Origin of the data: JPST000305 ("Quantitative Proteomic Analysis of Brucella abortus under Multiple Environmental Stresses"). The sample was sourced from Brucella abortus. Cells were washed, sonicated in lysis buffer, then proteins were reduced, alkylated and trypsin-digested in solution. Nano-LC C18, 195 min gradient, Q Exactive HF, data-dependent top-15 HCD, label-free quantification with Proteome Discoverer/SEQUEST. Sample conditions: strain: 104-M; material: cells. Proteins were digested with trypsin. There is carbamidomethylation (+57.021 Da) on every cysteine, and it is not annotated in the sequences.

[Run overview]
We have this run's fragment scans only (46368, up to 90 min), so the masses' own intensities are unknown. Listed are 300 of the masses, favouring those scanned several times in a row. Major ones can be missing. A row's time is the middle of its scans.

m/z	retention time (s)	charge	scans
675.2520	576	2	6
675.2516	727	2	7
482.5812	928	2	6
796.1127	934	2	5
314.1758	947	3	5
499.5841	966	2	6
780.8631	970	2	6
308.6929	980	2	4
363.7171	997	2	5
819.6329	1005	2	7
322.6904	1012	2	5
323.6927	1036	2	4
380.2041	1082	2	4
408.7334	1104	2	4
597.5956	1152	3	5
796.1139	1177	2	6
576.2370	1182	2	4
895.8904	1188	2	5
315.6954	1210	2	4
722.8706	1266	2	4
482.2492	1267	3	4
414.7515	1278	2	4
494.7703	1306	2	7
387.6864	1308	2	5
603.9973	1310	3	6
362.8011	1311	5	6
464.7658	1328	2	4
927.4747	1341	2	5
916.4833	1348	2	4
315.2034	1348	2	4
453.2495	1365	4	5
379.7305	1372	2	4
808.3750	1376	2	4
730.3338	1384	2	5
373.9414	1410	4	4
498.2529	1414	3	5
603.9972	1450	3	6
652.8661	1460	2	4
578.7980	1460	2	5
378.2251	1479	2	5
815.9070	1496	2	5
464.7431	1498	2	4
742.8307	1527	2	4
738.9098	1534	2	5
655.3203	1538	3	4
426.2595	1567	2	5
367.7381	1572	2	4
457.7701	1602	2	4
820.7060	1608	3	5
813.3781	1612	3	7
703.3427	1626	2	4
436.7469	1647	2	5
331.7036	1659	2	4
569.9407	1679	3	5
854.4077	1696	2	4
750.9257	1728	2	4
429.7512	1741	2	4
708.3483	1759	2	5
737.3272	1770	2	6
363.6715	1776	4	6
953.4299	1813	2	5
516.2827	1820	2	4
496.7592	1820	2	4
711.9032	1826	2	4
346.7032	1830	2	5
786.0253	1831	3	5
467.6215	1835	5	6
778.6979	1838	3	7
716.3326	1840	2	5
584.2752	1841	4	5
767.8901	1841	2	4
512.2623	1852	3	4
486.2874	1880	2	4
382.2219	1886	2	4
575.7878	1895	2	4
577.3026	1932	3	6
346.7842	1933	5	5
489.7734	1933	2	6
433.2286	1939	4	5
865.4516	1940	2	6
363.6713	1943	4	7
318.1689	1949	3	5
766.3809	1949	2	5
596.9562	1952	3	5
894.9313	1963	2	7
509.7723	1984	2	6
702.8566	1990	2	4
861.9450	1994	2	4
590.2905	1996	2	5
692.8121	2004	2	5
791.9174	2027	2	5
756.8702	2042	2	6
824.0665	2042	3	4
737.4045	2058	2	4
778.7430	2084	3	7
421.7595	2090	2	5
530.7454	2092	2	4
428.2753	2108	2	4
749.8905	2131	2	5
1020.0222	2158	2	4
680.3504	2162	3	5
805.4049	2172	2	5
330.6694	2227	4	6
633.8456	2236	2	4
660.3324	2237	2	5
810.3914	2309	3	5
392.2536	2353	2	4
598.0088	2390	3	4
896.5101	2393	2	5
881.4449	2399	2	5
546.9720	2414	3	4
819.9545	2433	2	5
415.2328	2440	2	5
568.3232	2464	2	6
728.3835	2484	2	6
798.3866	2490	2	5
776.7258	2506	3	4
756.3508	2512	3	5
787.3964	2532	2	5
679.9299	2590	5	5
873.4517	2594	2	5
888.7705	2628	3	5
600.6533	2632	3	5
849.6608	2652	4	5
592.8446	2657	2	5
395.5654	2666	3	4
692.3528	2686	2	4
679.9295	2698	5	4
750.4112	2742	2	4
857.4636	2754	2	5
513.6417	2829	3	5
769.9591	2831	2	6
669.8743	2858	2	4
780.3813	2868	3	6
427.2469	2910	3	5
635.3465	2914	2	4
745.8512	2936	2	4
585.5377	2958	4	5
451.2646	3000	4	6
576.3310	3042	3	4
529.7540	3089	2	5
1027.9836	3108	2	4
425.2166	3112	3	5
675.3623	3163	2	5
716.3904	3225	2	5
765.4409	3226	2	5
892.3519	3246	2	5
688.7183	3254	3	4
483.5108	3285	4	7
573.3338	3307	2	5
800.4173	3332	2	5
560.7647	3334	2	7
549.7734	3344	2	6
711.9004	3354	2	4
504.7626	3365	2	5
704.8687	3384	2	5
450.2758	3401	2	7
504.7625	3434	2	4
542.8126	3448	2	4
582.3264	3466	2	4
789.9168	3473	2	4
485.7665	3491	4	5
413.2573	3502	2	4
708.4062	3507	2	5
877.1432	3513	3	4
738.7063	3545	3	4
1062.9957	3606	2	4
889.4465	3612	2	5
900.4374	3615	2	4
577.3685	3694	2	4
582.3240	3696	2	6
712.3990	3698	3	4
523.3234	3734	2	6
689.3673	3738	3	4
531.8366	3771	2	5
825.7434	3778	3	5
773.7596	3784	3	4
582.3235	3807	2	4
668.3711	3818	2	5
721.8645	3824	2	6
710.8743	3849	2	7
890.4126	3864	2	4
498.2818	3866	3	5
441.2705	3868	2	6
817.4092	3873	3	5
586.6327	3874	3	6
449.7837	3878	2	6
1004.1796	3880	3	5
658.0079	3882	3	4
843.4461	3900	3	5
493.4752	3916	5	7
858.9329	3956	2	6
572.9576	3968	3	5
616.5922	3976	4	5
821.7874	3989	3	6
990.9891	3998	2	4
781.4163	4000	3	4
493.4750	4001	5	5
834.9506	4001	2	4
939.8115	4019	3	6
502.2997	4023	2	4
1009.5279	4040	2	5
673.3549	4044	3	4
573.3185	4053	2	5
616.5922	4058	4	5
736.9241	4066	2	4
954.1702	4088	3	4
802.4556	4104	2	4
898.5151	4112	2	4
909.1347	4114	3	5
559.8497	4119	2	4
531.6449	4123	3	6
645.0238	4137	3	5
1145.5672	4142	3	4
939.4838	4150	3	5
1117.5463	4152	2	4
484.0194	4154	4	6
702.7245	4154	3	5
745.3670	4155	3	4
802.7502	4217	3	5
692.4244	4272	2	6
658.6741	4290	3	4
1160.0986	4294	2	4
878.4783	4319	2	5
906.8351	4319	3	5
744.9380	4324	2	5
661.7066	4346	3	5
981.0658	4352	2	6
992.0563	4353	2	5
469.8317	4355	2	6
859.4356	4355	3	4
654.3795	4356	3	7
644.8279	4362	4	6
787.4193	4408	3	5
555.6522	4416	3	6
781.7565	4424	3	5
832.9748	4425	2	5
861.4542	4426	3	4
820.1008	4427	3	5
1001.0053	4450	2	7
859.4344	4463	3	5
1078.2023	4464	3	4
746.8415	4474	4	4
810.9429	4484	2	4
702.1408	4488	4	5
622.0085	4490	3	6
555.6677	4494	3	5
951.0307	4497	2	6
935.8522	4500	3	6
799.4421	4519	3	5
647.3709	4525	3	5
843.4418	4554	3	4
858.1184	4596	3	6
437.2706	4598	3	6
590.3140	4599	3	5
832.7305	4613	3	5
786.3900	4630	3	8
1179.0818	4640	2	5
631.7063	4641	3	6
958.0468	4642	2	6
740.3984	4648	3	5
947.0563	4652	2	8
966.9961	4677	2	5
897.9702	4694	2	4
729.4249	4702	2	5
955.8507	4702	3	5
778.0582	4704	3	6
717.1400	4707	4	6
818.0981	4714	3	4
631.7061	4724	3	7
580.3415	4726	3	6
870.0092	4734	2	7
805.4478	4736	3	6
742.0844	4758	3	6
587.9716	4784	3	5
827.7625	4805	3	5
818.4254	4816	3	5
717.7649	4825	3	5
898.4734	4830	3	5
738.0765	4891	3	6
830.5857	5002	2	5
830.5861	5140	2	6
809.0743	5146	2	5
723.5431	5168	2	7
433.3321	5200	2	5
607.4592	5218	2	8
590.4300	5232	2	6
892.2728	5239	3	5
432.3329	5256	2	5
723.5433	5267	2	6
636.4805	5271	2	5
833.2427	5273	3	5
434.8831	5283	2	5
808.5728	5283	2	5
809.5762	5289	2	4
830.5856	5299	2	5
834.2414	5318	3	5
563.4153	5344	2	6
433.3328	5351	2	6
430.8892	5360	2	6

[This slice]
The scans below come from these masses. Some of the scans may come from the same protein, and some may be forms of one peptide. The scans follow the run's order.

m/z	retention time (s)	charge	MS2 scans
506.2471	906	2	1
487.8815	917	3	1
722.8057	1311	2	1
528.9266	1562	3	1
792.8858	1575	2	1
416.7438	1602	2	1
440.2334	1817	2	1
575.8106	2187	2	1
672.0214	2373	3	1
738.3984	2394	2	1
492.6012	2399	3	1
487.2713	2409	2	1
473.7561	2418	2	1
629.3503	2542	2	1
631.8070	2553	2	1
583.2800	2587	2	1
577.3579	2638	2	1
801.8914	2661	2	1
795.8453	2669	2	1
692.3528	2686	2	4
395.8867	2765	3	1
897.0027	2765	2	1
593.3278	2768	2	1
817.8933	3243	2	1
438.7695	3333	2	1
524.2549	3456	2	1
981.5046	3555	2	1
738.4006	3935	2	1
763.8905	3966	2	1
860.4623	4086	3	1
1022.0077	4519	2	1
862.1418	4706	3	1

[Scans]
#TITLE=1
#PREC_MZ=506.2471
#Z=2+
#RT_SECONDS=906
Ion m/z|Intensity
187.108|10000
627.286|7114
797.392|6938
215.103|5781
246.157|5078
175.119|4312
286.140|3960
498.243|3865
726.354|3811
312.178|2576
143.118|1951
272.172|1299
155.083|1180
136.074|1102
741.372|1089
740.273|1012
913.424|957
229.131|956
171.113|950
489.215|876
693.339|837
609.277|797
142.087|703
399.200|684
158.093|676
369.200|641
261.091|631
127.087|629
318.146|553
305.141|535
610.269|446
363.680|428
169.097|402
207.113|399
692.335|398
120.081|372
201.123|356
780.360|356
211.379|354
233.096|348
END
Sequence: DVAVEGEHR
Probability correct: 0.99
Other contenders: n/a
Fragment annotation:
143.118,internal VA-CO
158.093,y1-NH3
171.113,internal VA
175.119,y1
187.108,a2
215.103,b2
286.140,b3
305.141,y5-H2O^2
312.178,y2
363.680,y6^2
399.200,y7^2
498.243,y4
609.277,y5-H2O
627.286,y5
726.354,y6
780.360,y7-NH3
797.392,y7

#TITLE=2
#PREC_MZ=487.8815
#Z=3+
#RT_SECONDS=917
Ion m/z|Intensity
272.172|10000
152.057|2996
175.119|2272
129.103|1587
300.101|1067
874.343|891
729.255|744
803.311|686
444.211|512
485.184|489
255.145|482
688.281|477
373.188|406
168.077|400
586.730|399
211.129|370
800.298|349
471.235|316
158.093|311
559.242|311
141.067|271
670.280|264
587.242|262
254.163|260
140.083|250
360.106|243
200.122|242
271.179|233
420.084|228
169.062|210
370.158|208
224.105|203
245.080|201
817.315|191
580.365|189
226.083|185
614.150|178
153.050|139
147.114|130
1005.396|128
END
Sequence: QGMADEDAKEDPR
Probability correct: 0.60
Other contenders: anything else 0.40
Fragment annotation:
158.093,a2
168.077,b2-H2O
169.062,b2-NH3
175.119,y1
254.163,y2-H2O
255.145,y2-NH3
272.172,y2
300.101,b3-NH3
360.106,internal DED
370.158,b4-H2O
444.211,internal EDAK
485.184,b5-H2O
586.730,b11-H2O^2
729.255,b7-H2O
800.298,b8-H2O

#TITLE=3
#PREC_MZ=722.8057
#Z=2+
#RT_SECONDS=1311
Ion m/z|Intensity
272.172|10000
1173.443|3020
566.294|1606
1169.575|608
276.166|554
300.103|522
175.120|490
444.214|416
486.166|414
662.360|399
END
Sequence: [Gln->pyro-Glu]-QGMADEDAKEDPR
Probability correct: 0.90
Other contenders: n/a
Fragment annotation:
175.120,y1
272.172,y2
300.103,b3
444.214,internal EDAK
486.166,b5
1173.443,b11

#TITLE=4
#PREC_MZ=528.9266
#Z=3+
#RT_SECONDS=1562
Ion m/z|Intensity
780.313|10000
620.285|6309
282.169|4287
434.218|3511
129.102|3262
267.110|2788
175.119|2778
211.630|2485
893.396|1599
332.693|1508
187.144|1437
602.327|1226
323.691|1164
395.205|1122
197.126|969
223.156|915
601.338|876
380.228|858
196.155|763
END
Sequence: HEKPVTLCGEMAGR
Probability correct: 0.99
Other contenders: n/a
Fragment annotation:
175.119,y1
267.110,b2
395.205,b3
434.218,y4
620.285,y6
780.313,y7
893.396,y8

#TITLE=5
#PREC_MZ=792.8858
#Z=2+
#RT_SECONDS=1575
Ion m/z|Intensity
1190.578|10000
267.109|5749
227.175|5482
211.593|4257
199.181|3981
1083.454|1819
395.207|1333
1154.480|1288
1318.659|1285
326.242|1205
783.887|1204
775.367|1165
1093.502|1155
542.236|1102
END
Sequence: HEKPVTLCGEMAGR
Probability correct: 0.60
Other contenders: anything else 0.40
Fragment annotation:
267.109,b2
395.207,b3
783.887,p-H2O^2
1093.502,y10
1190.578,y11
1318.659,y12

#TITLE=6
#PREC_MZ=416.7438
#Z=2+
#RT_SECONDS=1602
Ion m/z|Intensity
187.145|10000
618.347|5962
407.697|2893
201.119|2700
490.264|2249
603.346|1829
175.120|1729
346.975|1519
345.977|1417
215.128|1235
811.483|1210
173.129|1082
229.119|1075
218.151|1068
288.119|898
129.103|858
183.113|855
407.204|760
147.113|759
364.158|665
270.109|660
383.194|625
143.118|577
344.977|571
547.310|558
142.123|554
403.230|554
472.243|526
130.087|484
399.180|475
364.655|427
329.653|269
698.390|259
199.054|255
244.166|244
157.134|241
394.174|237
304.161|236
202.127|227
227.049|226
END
Sequence: TIAESLAK
Probability correct: 0.70
Other contenders: anything else 0.30
Fragment annotation:
129.103,y1-H2O
130.087,y1-NH3
147.113,y1
187.145,a2
201.119,y2-NH3
218.151,y2
270.109,internal AES-H2O
288.119,internal AES
547.310,y5
618.347,y6

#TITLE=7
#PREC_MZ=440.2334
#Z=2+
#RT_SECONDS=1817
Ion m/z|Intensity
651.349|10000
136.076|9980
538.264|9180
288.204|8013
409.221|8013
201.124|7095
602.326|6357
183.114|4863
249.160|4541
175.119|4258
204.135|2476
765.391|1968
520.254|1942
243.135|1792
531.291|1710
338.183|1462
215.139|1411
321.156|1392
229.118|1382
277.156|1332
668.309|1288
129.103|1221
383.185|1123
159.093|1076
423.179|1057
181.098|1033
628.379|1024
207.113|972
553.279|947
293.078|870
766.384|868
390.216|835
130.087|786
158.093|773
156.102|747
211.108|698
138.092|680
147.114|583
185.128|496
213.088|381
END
Sequence: EVLEAYR
Probability correct: 0.99
Other contenders: n/a
Fragment annotation:
136.076,Imm-Y
158.093,y1-NH3
175.119,y1
201.124,a2
211.108,b2-H2O
215.139,internal LE-CO
229.118,b2
243.135,internal LE
321.156,y2-NH3
338.183,y2
409.221,y3
520.254,y4-H2O
538.264,y4
651.349,y5

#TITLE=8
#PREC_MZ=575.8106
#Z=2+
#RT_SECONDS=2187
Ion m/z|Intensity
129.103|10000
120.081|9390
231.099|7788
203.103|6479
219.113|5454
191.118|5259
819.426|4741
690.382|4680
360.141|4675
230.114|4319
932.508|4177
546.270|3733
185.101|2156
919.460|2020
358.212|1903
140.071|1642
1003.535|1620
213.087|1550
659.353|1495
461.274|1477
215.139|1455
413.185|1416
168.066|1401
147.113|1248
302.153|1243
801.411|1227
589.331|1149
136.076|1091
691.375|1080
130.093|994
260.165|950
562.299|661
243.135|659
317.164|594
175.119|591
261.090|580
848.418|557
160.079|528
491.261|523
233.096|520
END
Sequence: FALETQGSVAK
Probability correct: 0.99
Other contenders: n/a
Fragment annotation:
120.081,Imm-F
129.103,y1-H2O
147.113,y1
191.118,a2
219.113,b2
461.274,y5
589.331,y6
690.382,y7
801.411,y8-H2O
819.426,y8
932.508,y9
1003.535,y10

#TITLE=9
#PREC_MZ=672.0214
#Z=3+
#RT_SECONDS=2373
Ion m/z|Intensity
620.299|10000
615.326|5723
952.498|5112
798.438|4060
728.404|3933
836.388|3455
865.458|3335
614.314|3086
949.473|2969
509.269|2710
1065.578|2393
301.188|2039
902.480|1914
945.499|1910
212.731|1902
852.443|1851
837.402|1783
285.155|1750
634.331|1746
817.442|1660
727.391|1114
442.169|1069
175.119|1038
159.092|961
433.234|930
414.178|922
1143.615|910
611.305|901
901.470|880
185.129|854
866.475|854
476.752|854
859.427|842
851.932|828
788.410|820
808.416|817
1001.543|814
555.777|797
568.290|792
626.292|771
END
Sequence: IAGAHDGDVIISHINQPTR
Probability correct: 0.90
Other contenders: n/a
Fragment annotation:
175.119,y1
185.129,b2
433.234,y7^2
476.752,y8^2
615.326,y5
728.404,y6
836.388,b9
865.458,y7
949.473,b10
952.498,y8
1065.578,y9

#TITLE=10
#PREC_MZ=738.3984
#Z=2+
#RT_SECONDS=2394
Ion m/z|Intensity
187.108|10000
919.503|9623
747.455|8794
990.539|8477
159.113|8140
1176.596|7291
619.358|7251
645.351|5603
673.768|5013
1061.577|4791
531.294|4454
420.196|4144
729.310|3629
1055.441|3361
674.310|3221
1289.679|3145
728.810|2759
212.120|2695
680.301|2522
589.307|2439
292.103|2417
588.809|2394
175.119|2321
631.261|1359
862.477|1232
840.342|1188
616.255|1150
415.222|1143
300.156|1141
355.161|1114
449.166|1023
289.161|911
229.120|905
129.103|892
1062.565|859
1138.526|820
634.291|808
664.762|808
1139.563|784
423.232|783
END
Sequence: SVIDAAGDKPVTFR
Probability correct: 0.99
Other contenders: n/a
Fragment annotation:
159.113,a2
175.119,y1
187.108,b2
229.120,internal ID
300.156,internal IDA
415.222,b4
423.232,y3
531.294,y10^2
588.809,y11^2
589.307,y11^2 13C
619.358,y5
645.351,y12^2
747.455,y6
862.477,y7
919.503,y8
990.539,y9
1061.577,y10
1176.596,y11
1289.679,y12

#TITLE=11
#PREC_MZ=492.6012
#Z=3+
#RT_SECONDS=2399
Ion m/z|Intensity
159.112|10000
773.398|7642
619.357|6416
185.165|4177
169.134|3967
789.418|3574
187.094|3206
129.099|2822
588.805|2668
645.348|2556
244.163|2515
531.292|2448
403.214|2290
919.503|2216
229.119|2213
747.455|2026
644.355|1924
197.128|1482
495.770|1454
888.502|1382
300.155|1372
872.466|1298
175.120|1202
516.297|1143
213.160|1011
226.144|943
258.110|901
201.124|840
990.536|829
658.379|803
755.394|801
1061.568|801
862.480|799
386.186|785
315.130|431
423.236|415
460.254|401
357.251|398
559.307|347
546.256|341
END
The same neutral mass as scan 10, in a different charge state and at about the same time. Recurring here: scan 10's y6, y7, y8, y9, y10, y10^2, y11^2 and y12^2.
Sequence: SVIDAAGDKPVTFR
Probability correct: 0.99
Other contenders: n/a
Fragment annotation:
159.112,a2
169.134,internal PV-CO
175.120,y1
197.128,internal PV
201.124,internal VT
229.119,internal ID
258.110,internal DAA
300.155,internal IDA
315.130,internal DAAG
423.236,y3
460.254,y8^2
495.770,y9^2
531.292,y10^2
588.805,y11^2
619.357,y5
645.348,y12^2
747.455,y6
862.480,y7
919.503,y8
990.536,y9
1061.568,y10
Apparently also in the isolation window: LVEQLPMR (2+), giving b2 213.160, y3 403.214, y4 516.297, y5 644.355, y6 773.398, y7 872.466

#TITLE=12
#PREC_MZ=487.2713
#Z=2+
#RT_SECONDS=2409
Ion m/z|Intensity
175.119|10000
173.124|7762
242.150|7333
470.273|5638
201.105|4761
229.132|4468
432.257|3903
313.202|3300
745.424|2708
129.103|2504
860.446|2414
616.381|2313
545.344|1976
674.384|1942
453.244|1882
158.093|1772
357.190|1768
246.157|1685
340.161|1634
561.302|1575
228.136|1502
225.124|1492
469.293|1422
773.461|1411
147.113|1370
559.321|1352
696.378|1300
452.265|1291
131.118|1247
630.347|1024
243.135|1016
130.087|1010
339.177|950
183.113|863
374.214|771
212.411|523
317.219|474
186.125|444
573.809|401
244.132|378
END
Sequence: LDEALGSLR
Probability correct: 0.98
Other contenders: n/a
Fragment annotation:
158.093,y1-NH3
175.119,y1
242.150,internal ALG
432.257,y4
545.344,y5
616.381,y6
745.424,y7
860.446,y8

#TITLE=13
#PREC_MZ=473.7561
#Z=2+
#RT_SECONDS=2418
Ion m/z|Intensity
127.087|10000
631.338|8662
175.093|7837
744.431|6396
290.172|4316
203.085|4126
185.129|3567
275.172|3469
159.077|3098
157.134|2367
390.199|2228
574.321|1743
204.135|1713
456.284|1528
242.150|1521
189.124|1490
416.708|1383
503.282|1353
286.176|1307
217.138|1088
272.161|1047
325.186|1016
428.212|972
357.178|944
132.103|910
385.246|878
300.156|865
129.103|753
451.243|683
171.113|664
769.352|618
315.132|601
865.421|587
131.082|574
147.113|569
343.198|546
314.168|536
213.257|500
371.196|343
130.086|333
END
Sequence: AMLGALDAGK
Probability correct: 0.99
Other contenders: n/a
Fragment annotation:
129.103,y1-H2O
130.086,y1-NH3
147.113,y1
157.134,internal AL-CO
171.113,internal LG
175.093,a2
185.129,internal AL
203.085,b2
204.135,y2
242.150,internal LGA
275.172,y3
300.156,internal ALD
357.178,internal GALD
371.196,internal ALDA
390.199,y4
503.282,y5
574.321,y6
631.338,y7
744.431,y8

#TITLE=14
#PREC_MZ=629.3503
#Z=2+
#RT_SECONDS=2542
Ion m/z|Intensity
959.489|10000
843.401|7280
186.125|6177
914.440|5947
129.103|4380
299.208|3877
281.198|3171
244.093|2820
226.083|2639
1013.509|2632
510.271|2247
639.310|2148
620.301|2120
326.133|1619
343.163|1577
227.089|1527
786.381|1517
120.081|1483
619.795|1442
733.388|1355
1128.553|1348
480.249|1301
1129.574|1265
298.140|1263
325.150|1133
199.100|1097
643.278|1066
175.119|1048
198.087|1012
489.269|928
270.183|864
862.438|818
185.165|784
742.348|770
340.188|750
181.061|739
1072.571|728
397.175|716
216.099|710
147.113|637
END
Sequence: GKIPELMGDVAK
Probability correct: 0.99
Other contenders: n/a
Fragment annotation:
129.103,y1-H2O
147.113,y1
186.125,b2
281.198,b3-H2O
299.208,b3
340.188,internal IPE
480.249,y9^2
489.269,y5
620.301,y6
643.278,internal PELMGD
733.388,y7
862.438,y8
959.489,y9
1072.571,y10
Apparently also in the isolation window: QDVAGFETYAR (2+), giving y1 175.119, b2 244.093, b3 343.163, y4 510.271, y5 639.310, y6 786.381, y7 843.401, y8 914.440, y9 1013.509

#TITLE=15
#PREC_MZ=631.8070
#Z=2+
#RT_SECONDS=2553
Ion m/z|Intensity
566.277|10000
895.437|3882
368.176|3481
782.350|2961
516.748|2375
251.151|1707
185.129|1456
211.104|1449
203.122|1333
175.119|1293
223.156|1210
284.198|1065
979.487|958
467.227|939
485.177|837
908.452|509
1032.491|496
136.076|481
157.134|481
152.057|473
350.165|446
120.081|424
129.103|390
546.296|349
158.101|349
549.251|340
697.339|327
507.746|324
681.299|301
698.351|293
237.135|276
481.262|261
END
Sequence: MVHLTDPYMR
Probability correct: 0.99
Other contenders: n/a
Fragment annotation:
136.076,Imm-Y
175.119,y1
203.122,a2
223.156,internal HL-CO
237.135,internal VH
251.151,internal HL
350.165,b3-H2O
368.176,b3
467.227,internal HLTD
481.262,b4
507.746,y8-H2O^2
516.748,y8^2
549.251,y4-NH3
566.277,y4
681.299,y5
697.339,b6
782.350,y6
895.437,y7
1032.491,y8

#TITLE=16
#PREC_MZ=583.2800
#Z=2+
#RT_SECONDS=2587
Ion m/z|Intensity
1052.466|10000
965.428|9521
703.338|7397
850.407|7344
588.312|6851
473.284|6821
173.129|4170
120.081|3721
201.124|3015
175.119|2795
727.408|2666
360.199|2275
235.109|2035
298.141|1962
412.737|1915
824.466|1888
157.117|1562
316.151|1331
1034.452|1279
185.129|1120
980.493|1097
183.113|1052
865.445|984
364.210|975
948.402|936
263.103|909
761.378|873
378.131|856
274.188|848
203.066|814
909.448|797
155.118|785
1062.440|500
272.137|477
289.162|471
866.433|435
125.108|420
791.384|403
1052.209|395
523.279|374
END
Sequence: LSDFDDLANR
Probability correct: 0.99
Other contenders: n/a
Fragment annotation:
120.081,Imm-F
173.129,a2
175.119,y1
183.113,b2-H2O
185.129,internal LA
201.124,b2
203.066,internal SD
235.109,internal DF-CO
263.103,internal DF
272.137,y2-NH3
289.162,y2
298.141,b3-H2O
316.151,b3
360.199,y3
378.131,internal DFD
473.284,y4
588.312,y5
703.338,y6
850.407,y7
948.402,y8-NH3
965.428,y8
1034.452,y9-H2O
1052.466,y9

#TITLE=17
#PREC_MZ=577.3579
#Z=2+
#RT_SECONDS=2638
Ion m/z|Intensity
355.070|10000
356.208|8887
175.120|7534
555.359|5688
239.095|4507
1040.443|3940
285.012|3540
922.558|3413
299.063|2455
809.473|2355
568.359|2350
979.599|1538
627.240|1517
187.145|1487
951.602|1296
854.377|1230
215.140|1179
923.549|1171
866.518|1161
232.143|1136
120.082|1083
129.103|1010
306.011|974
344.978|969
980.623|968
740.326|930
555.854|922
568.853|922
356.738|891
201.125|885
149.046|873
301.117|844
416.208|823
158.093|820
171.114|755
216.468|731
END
Sequence: LTLDRPGLLR
Probability correct: 0.75
Other contenders: anything else 0.25
Fragment annotation:
158.093,y1-NH3
175.120,y1
187.145,a2
215.140,b2
555.359,y5
568.359,p-H2O^2
809.473,y7-NH3
866.518,b8
922.558,y8-NH3
951.602,a9
979.599,b9

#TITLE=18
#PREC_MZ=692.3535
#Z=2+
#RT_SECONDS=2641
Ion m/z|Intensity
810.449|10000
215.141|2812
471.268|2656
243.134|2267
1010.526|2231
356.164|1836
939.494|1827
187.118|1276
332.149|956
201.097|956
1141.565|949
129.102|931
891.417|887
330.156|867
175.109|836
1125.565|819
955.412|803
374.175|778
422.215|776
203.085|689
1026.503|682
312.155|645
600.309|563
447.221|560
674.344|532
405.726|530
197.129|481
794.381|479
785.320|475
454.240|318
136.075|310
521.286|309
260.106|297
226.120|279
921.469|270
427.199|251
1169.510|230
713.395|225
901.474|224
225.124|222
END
Sequence: ELMAEPLEPQAR
Probability correct: 0.99
Other contenders: n/a
Fragment annotation:
203.085,internal MA
215.141,a2
225.124,b2-H2O
226.120,internal PQ
243.134,b2
356.164,b3-H2O
374.175,b3
405.726,y7^2
427.199,b4-H2O
454.240,y4-NH3
471.268,y4
600.309,y5
713.395,y6
810.449,y7
939.494,y8
1010.526,y9
1141.565,y10

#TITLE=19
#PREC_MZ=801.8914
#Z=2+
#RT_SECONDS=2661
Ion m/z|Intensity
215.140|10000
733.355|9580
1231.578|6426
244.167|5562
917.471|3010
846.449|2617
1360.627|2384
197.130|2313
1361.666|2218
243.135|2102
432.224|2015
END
Sequence: EIEGGAEAITAEGMPK
Probability correct: 0.90
Other contenders: n/a
Fragment annotation:
215.140,a2
243.135,b2
244.167,y2
432.224,y4
733.355,y7
846.449,y8
917.471,y9
1231.578,y13
1360.627,y14

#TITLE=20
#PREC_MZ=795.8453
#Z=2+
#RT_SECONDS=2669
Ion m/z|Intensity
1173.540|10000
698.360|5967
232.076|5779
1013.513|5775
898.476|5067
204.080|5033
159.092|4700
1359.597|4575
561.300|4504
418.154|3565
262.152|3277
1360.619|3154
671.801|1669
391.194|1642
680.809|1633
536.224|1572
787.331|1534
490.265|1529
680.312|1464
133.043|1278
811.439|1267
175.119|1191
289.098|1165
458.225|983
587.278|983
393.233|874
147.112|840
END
Sequence: CAWCDSLHAVESR
Probability correct: 0.99
Other contenders: n/a
Fragment annotation:
133.043,a1
159.092,Imm-W
175.119,y1
204.080,a2
232.076,b2
262.152,y2
391.194,y3
418.154,b3
490.265,y4
561.300,y5
587.278,y10^2
671.801,y11-NH3^2
680.312,y11^2
680.809,y11^2 13C
698.360,y6
787.331,p-NH3^2
811.439,y7
898.476,y8
1013.513,y9
1173.540,y10
1359.597,y11

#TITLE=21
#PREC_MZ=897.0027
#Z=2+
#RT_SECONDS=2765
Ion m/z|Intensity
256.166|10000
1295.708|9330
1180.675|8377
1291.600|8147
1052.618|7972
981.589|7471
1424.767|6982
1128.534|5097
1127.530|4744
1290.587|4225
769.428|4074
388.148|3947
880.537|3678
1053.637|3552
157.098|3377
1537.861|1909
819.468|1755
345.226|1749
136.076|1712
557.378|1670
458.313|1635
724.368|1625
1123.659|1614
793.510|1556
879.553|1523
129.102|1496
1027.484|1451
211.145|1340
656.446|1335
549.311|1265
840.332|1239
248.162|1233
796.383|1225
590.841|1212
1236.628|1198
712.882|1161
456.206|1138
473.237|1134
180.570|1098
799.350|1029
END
Sequence: GVVLEDGAATSHVVIVAR
Probability correct: 0.99
Other contenders: n/a
Fragment annotation:
129.102,a2
157.098,b2
256.166,b3
345.226,y3
458.313,y4
557.378,y5
590.841,y12^2
656.446,y6
712.882,y14^2
769.428,y15^2
793.510,y7
880.537,y8
981.589,y9
1052.618,y10
1123.659,y11
1180.675,y12
1236.628,b13
1295.708,y13
1424.767,y14
1537.861,y15

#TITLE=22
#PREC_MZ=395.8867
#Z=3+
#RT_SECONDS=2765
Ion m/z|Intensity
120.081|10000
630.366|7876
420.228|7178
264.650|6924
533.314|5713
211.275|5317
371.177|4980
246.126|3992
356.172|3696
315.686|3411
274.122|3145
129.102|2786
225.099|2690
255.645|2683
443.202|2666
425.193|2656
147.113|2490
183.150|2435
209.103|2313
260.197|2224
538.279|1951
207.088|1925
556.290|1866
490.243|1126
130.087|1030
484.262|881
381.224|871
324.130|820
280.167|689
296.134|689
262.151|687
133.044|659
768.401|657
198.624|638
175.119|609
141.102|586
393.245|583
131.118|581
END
Sequence: FAHSLPLCLK
Probability correct: 0.99
Other contenders: n/a
Fragment annotation:
120.081,Imm-F
129.102,y1-H2O
130.087,y1-NH3
133.044,Imm-C(cam)
147.113,y1
207.088,internal HS-H2O
209.103,internal AH
225.099,internal HS
246.126,internal LC-CO
260.197,y2
274.122,internal LC
296.134,internal AHS
315.686,y5^2
356.172,b3
371.177,internal PLC
420.228,y3
425.193,b4-H2O
443.202,b4
484.262,internal LPLC
533.314,y4
538.279,b5-H2O
556.290,b5
630.366,y5

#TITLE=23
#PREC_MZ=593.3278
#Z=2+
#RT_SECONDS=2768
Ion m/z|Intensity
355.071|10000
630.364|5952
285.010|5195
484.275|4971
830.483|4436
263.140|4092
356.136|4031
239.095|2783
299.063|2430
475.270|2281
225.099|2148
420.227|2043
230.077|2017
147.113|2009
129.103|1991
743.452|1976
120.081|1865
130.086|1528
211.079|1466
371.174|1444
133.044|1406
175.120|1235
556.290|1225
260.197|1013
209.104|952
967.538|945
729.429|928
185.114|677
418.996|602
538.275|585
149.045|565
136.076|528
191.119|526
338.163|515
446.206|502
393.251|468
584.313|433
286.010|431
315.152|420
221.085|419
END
The same neutral mass as scan 22, in a different charge state and at about the same time. The peaks in common include scan 22's b5, y1, y2, y3 and y5.
Sequence: FAHSLPLCLK
Probability correct: 0.99
Other contenders: n/a
Fragment annotation:
120.081,Imm-F
129.103,y1-H2O
130.086,y1-NH3
133.044,Imm-C(cam)
147.113,y1
191.119,a2
209.104,internal AH
225.099,internal HS
260.197,y2
338.163,b3-H2O
371.174,internal PLC
420.227,y3
475.270,y8-H2O^2
484.275,y8^2
538.275,b5-H2O
556.290,b5
630.364,y5
743.452,y6
830.483,y7
967.538,y8

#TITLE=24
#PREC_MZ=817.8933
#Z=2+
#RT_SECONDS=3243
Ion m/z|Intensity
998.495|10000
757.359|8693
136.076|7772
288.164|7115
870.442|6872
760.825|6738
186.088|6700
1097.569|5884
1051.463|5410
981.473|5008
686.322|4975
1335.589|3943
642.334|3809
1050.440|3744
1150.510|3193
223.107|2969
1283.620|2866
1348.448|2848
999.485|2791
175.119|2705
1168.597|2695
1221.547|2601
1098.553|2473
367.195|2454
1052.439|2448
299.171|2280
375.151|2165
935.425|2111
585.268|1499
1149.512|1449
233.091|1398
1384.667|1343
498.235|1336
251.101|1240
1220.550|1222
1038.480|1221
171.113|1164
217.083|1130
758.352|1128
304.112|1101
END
Sequence: YSTDAVQLATSMGYK
Probability correct: 0.99
Other contenders: n/a
Fragment annotation:
136.076,Imm-Y
171.113,internal AV
217.083,internal TD
223.107,a2
233.091,b2-H2O
251.101,b2
299.171,internal AVQ
304.112,internal STD
367.195,y3
375.151,internal STDA
498.235,y4
585.268,y5
686.322,y6
757.359,y7
870.442,y8
981.473,y9-NH3
998.495,y9
1097.569,y10
1168.597,y11
1283.620,y12
1384.667,y13

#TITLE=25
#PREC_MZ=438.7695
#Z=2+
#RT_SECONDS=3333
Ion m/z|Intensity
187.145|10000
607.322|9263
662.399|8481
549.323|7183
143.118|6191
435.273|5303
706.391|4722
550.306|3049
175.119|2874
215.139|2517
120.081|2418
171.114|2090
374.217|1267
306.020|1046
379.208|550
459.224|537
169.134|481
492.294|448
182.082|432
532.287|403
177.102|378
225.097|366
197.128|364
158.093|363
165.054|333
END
Sequence: TLIGLGFR
Probability correct: 0.99
Other contenders: n/a
Fragment annotation:
120.081,Imm-F
143.118,internal IG-CO
158.093,y1-NH3
171.114,internal IG
175.119,y1
187.145,a2
197.128,b2-H2O
215.139,b2
379.208,y3
492.294,y4
532.287,y5-NH3
662.399,y6

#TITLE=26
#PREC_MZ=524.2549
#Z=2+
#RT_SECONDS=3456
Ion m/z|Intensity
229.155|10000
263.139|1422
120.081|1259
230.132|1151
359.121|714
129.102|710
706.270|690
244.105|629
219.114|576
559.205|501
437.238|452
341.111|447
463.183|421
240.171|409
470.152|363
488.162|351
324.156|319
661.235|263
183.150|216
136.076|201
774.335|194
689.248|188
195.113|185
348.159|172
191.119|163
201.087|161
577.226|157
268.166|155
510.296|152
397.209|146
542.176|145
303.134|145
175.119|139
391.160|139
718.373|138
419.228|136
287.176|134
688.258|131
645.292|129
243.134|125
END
Sequence: FAEDNEIPL
Probability correct: 0.99
Other contenders: n/a
Fragment annotation:
120.081,Imm-F
191.119,a2
201.087,internal AE
219.114,b2
229.155,y2
243.134,internal EI
341.111,internal EDN-H2O
348.159,b3
359.121,internal EDN
463.183,b4
488.162,internal EDNE
577.226,b5
688.258,b6-H2O
689.248,b6-NH3
706.270,b6

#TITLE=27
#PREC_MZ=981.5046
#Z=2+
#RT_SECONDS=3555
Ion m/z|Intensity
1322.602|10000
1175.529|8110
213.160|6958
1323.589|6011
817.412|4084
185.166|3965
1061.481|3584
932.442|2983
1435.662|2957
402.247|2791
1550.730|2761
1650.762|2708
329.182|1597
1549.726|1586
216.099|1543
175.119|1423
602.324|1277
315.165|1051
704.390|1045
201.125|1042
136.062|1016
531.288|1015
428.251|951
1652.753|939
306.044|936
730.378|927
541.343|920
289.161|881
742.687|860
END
Sequence: IVVTNLFNEDSQAELNR
Probability correct: 0.99
Other contenders: n/a
Fragment annotation:
175.119,y1
185.166,a2
201.125,internal VT
213.160,b2
216.099,internal TN
289.161,y2
315.165,internal VTN
329.182,internal TNL
402.247,y3
428.251,internal VTNL
531.288,y4
602.324,y5
730.378,y6
817.412,y7
932.442,y8
1061.481,y9
1175.529,y10
1322.602,y11
1435.662,y12
1549.726,y13
1550.730,y13 13C
1650.762,y14

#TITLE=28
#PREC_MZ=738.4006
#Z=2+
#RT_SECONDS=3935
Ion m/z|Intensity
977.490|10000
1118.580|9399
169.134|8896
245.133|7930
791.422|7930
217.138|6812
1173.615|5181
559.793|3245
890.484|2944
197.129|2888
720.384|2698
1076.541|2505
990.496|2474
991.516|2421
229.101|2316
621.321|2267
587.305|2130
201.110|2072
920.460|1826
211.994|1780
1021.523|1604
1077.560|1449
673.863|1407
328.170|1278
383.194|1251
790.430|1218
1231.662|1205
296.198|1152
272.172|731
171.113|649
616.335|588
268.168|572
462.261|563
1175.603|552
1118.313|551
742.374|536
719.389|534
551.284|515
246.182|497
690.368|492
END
Sequence: LMLPMVTEVSEVK
Probability correct: 0.99
Other contenders: n/a
Fragment annotation:
217.138,a2
229.101,internal PM
245.133,b2
246.182,y2
328.170,internal PMV
462.261,y4
551.284,y10-NH3^2
559.793,y10^2
616.335,y11^2
690.368,y6
791.422,y7
890.484,y8
1021.523,y9
1118.580,y10
1231.662,y11
Apparently also in the isolation window: IGMPVGEAVAFMPR (2+), giving b2 171.113, y2 272.172, y5 621.321, y6 720.384, y9 977.490, y11 1173.615

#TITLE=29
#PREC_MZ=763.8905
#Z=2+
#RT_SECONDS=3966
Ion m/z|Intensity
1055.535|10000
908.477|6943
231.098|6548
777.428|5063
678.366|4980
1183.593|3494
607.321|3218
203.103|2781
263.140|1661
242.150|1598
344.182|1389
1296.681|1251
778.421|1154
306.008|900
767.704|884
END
Sequence: TELQFMVASTFPR
Probability correct: 0.99
Other contenders: n/a
Fragment annotation:
203.103,a2
231.098,b2
242.150,internal LQ
344.182,b3
607.321,y5
777.428,y7
1055.535,y9
1183.593,y10
1296.681,y11

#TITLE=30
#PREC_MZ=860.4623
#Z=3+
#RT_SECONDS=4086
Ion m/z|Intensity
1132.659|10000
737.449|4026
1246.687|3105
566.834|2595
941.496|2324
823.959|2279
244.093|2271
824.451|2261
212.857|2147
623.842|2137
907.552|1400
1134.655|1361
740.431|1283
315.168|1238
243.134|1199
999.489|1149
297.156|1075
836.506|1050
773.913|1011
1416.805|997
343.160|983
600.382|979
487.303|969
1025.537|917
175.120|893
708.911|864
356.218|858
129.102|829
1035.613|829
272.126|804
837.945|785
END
Sequence: ADGVLELYATEGLNPQAVHLAQLR isolated at M+1
Probability correct: 0.99
Other contenders: n/a
Fragment annotation:
175.120,y1
243.134,internal LE
244.093,b3
272.126,internal DGV
297.156,internal PQA
315.168,a4
343.160,b4
356.218,internal LEL
487.303,y4
566.834,y10^2
600.382,y5
623.842,y11^2
708.911,y13^2
737.449,y6
823.959,y15^2
836.506,y7
907.552,y8
1035.613,y9
1132.659,y10
1246.687,y11
1416.805,y13

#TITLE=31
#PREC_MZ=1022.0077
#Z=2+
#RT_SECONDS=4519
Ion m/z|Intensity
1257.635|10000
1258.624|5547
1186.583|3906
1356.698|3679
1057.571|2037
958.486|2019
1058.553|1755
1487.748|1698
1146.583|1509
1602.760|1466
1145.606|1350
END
Sequence: EIAQNMVAEVCSFYILR
Probability correct: 0.90
Other contenders: n/a
Fragment annotation:
958.486,y7
1057.571,y8
1186.583,y9
1257.635,y10
1356.698,y11
1487.748,y12

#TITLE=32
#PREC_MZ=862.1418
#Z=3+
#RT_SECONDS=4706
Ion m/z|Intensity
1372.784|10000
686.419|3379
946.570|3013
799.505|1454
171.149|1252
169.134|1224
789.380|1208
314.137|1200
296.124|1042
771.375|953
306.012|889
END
Sequence: VVQTTMELNPVPDTIFLSTPLLR
Probability correct: 0.60
Other contenders: anything else 0.40
Fragment annotation:
171.149,a2
296.124,internal PDT-H2O
314.137,internal PDT
686.419,y6
771.375,b7-H2O
789.380,b7
799.505,y7
946.570,y8
1372.784,y12

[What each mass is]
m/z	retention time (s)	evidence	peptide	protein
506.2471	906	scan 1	DVAVEGEHR	ptsP
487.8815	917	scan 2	QGMADEDAKEDPR (uncertain)	tatA, if the peptide is right
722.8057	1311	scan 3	[Gln->pyro-Glu]-QGMADEDAKEDPR	tatA
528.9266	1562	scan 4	HEKPVTLCGEMAGR	ptsP
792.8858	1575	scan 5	HEKPVTLCGEMAGR (uncertain)	ptsP, if the peptide is right
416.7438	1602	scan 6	TIAESLAK (uncertain)	ptsP, if the peptide is right
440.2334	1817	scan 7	EVLEAYR	ptsP
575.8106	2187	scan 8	FALETQGSVAK	queE
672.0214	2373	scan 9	IAGAHDGDVIISHINQPTR	Chitooligosaccharide deacetylase (Q57EM1)
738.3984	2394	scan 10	SVIDAAGDKPVTFR	ptsP
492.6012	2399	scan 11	SVIDAAGDKPVTFR	ptsP
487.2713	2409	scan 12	LDEALGSLR	ptsP
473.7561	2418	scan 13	AMLGALDAGK	ptsP
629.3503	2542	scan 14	GKIPELMGDVAK	tatA
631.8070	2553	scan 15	MVHLTDPYMR	ptsP
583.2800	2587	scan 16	LSDFDDLANR	ptsP
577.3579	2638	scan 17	LTLDRPGLLR (uncertain)	ptsP, if the peptide is right
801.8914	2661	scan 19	EIEGGAEAITAEGMPK	Chitooligosaccharide deacetylase (Q57EM1)
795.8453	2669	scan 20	CAWCDSLHAVESR	queE
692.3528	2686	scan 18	ELMAEPLEPQAR	ptsP
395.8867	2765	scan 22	FAHSLPLCLK	ptsP
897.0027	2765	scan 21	GVVLEDGAATSHVVIVAR	ptsP
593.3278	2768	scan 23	FAHSLPLCLK	ptsP
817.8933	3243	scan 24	YSTDAVQLATSMGYK	Chitooligosaccharide deacetylase (Q57EM1)
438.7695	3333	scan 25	TLIGLGFR	ptsP
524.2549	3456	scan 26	FAEDNEIPL	ptsP
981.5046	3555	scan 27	IVVTNLFNEDSQAELNR	ptsP
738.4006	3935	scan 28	LMLPMVTEVSEVK	ptsP
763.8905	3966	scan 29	TELQFMVASTFPR	ptsP
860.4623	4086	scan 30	ADGVLELYATEGLNPQAVHLAQLR isolated at M+1	ptsP
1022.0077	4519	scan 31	EIAQNMVAEVCSFYILR	ptsP
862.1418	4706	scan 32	VVQTTMELNPVPDTIFLSTPLLR (uncertain)	Chitooligosaccharide deacetylase (Q57EM1), if the peptide is right

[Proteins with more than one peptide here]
- Scans 1, 4, 7, 10, 11, 12, 13, 15, 16, 18, 21, 22, 23, 25, 26, 27, 28, 29, 30 and 31: 18 peptides of phosphoenolpyruvate--protein phosphotransferase (ptsP, Q57B21). These scans cover residues 17-28, 35-75, 204-229, 240-255, 292-301, 304-313, 356-373, 475-487, 497-510, 567-579, 595-604, 674-687, 693-700, 714-723 and 748-756 of its 756 residues. Scans 5, 6 and 17 may belong here too.
- Scans 3 and 14: 2 peptides of Sec-independent protein translocase protein TatA (tatA, Q57DM5). These scans cover residues 23-34 and 41-53 of its 72 residues. Scan 2 may belong here too.
- Scans 8 and 20: 2 peptides of 7-carboxy-7-deazaguanine synthase (queE, Q57AT0). These scans cover residues 48-60 and 114-124 of its 251 residues.
- Scans 9, 19 and 24: 3 peptides of Chitooligosaccharide deacetylase (BruAb1_0523, Q57EM1). These scans cover residues 139-154, 165-179 and 202-220 of its 272 residues. Scan 32 may belong here too.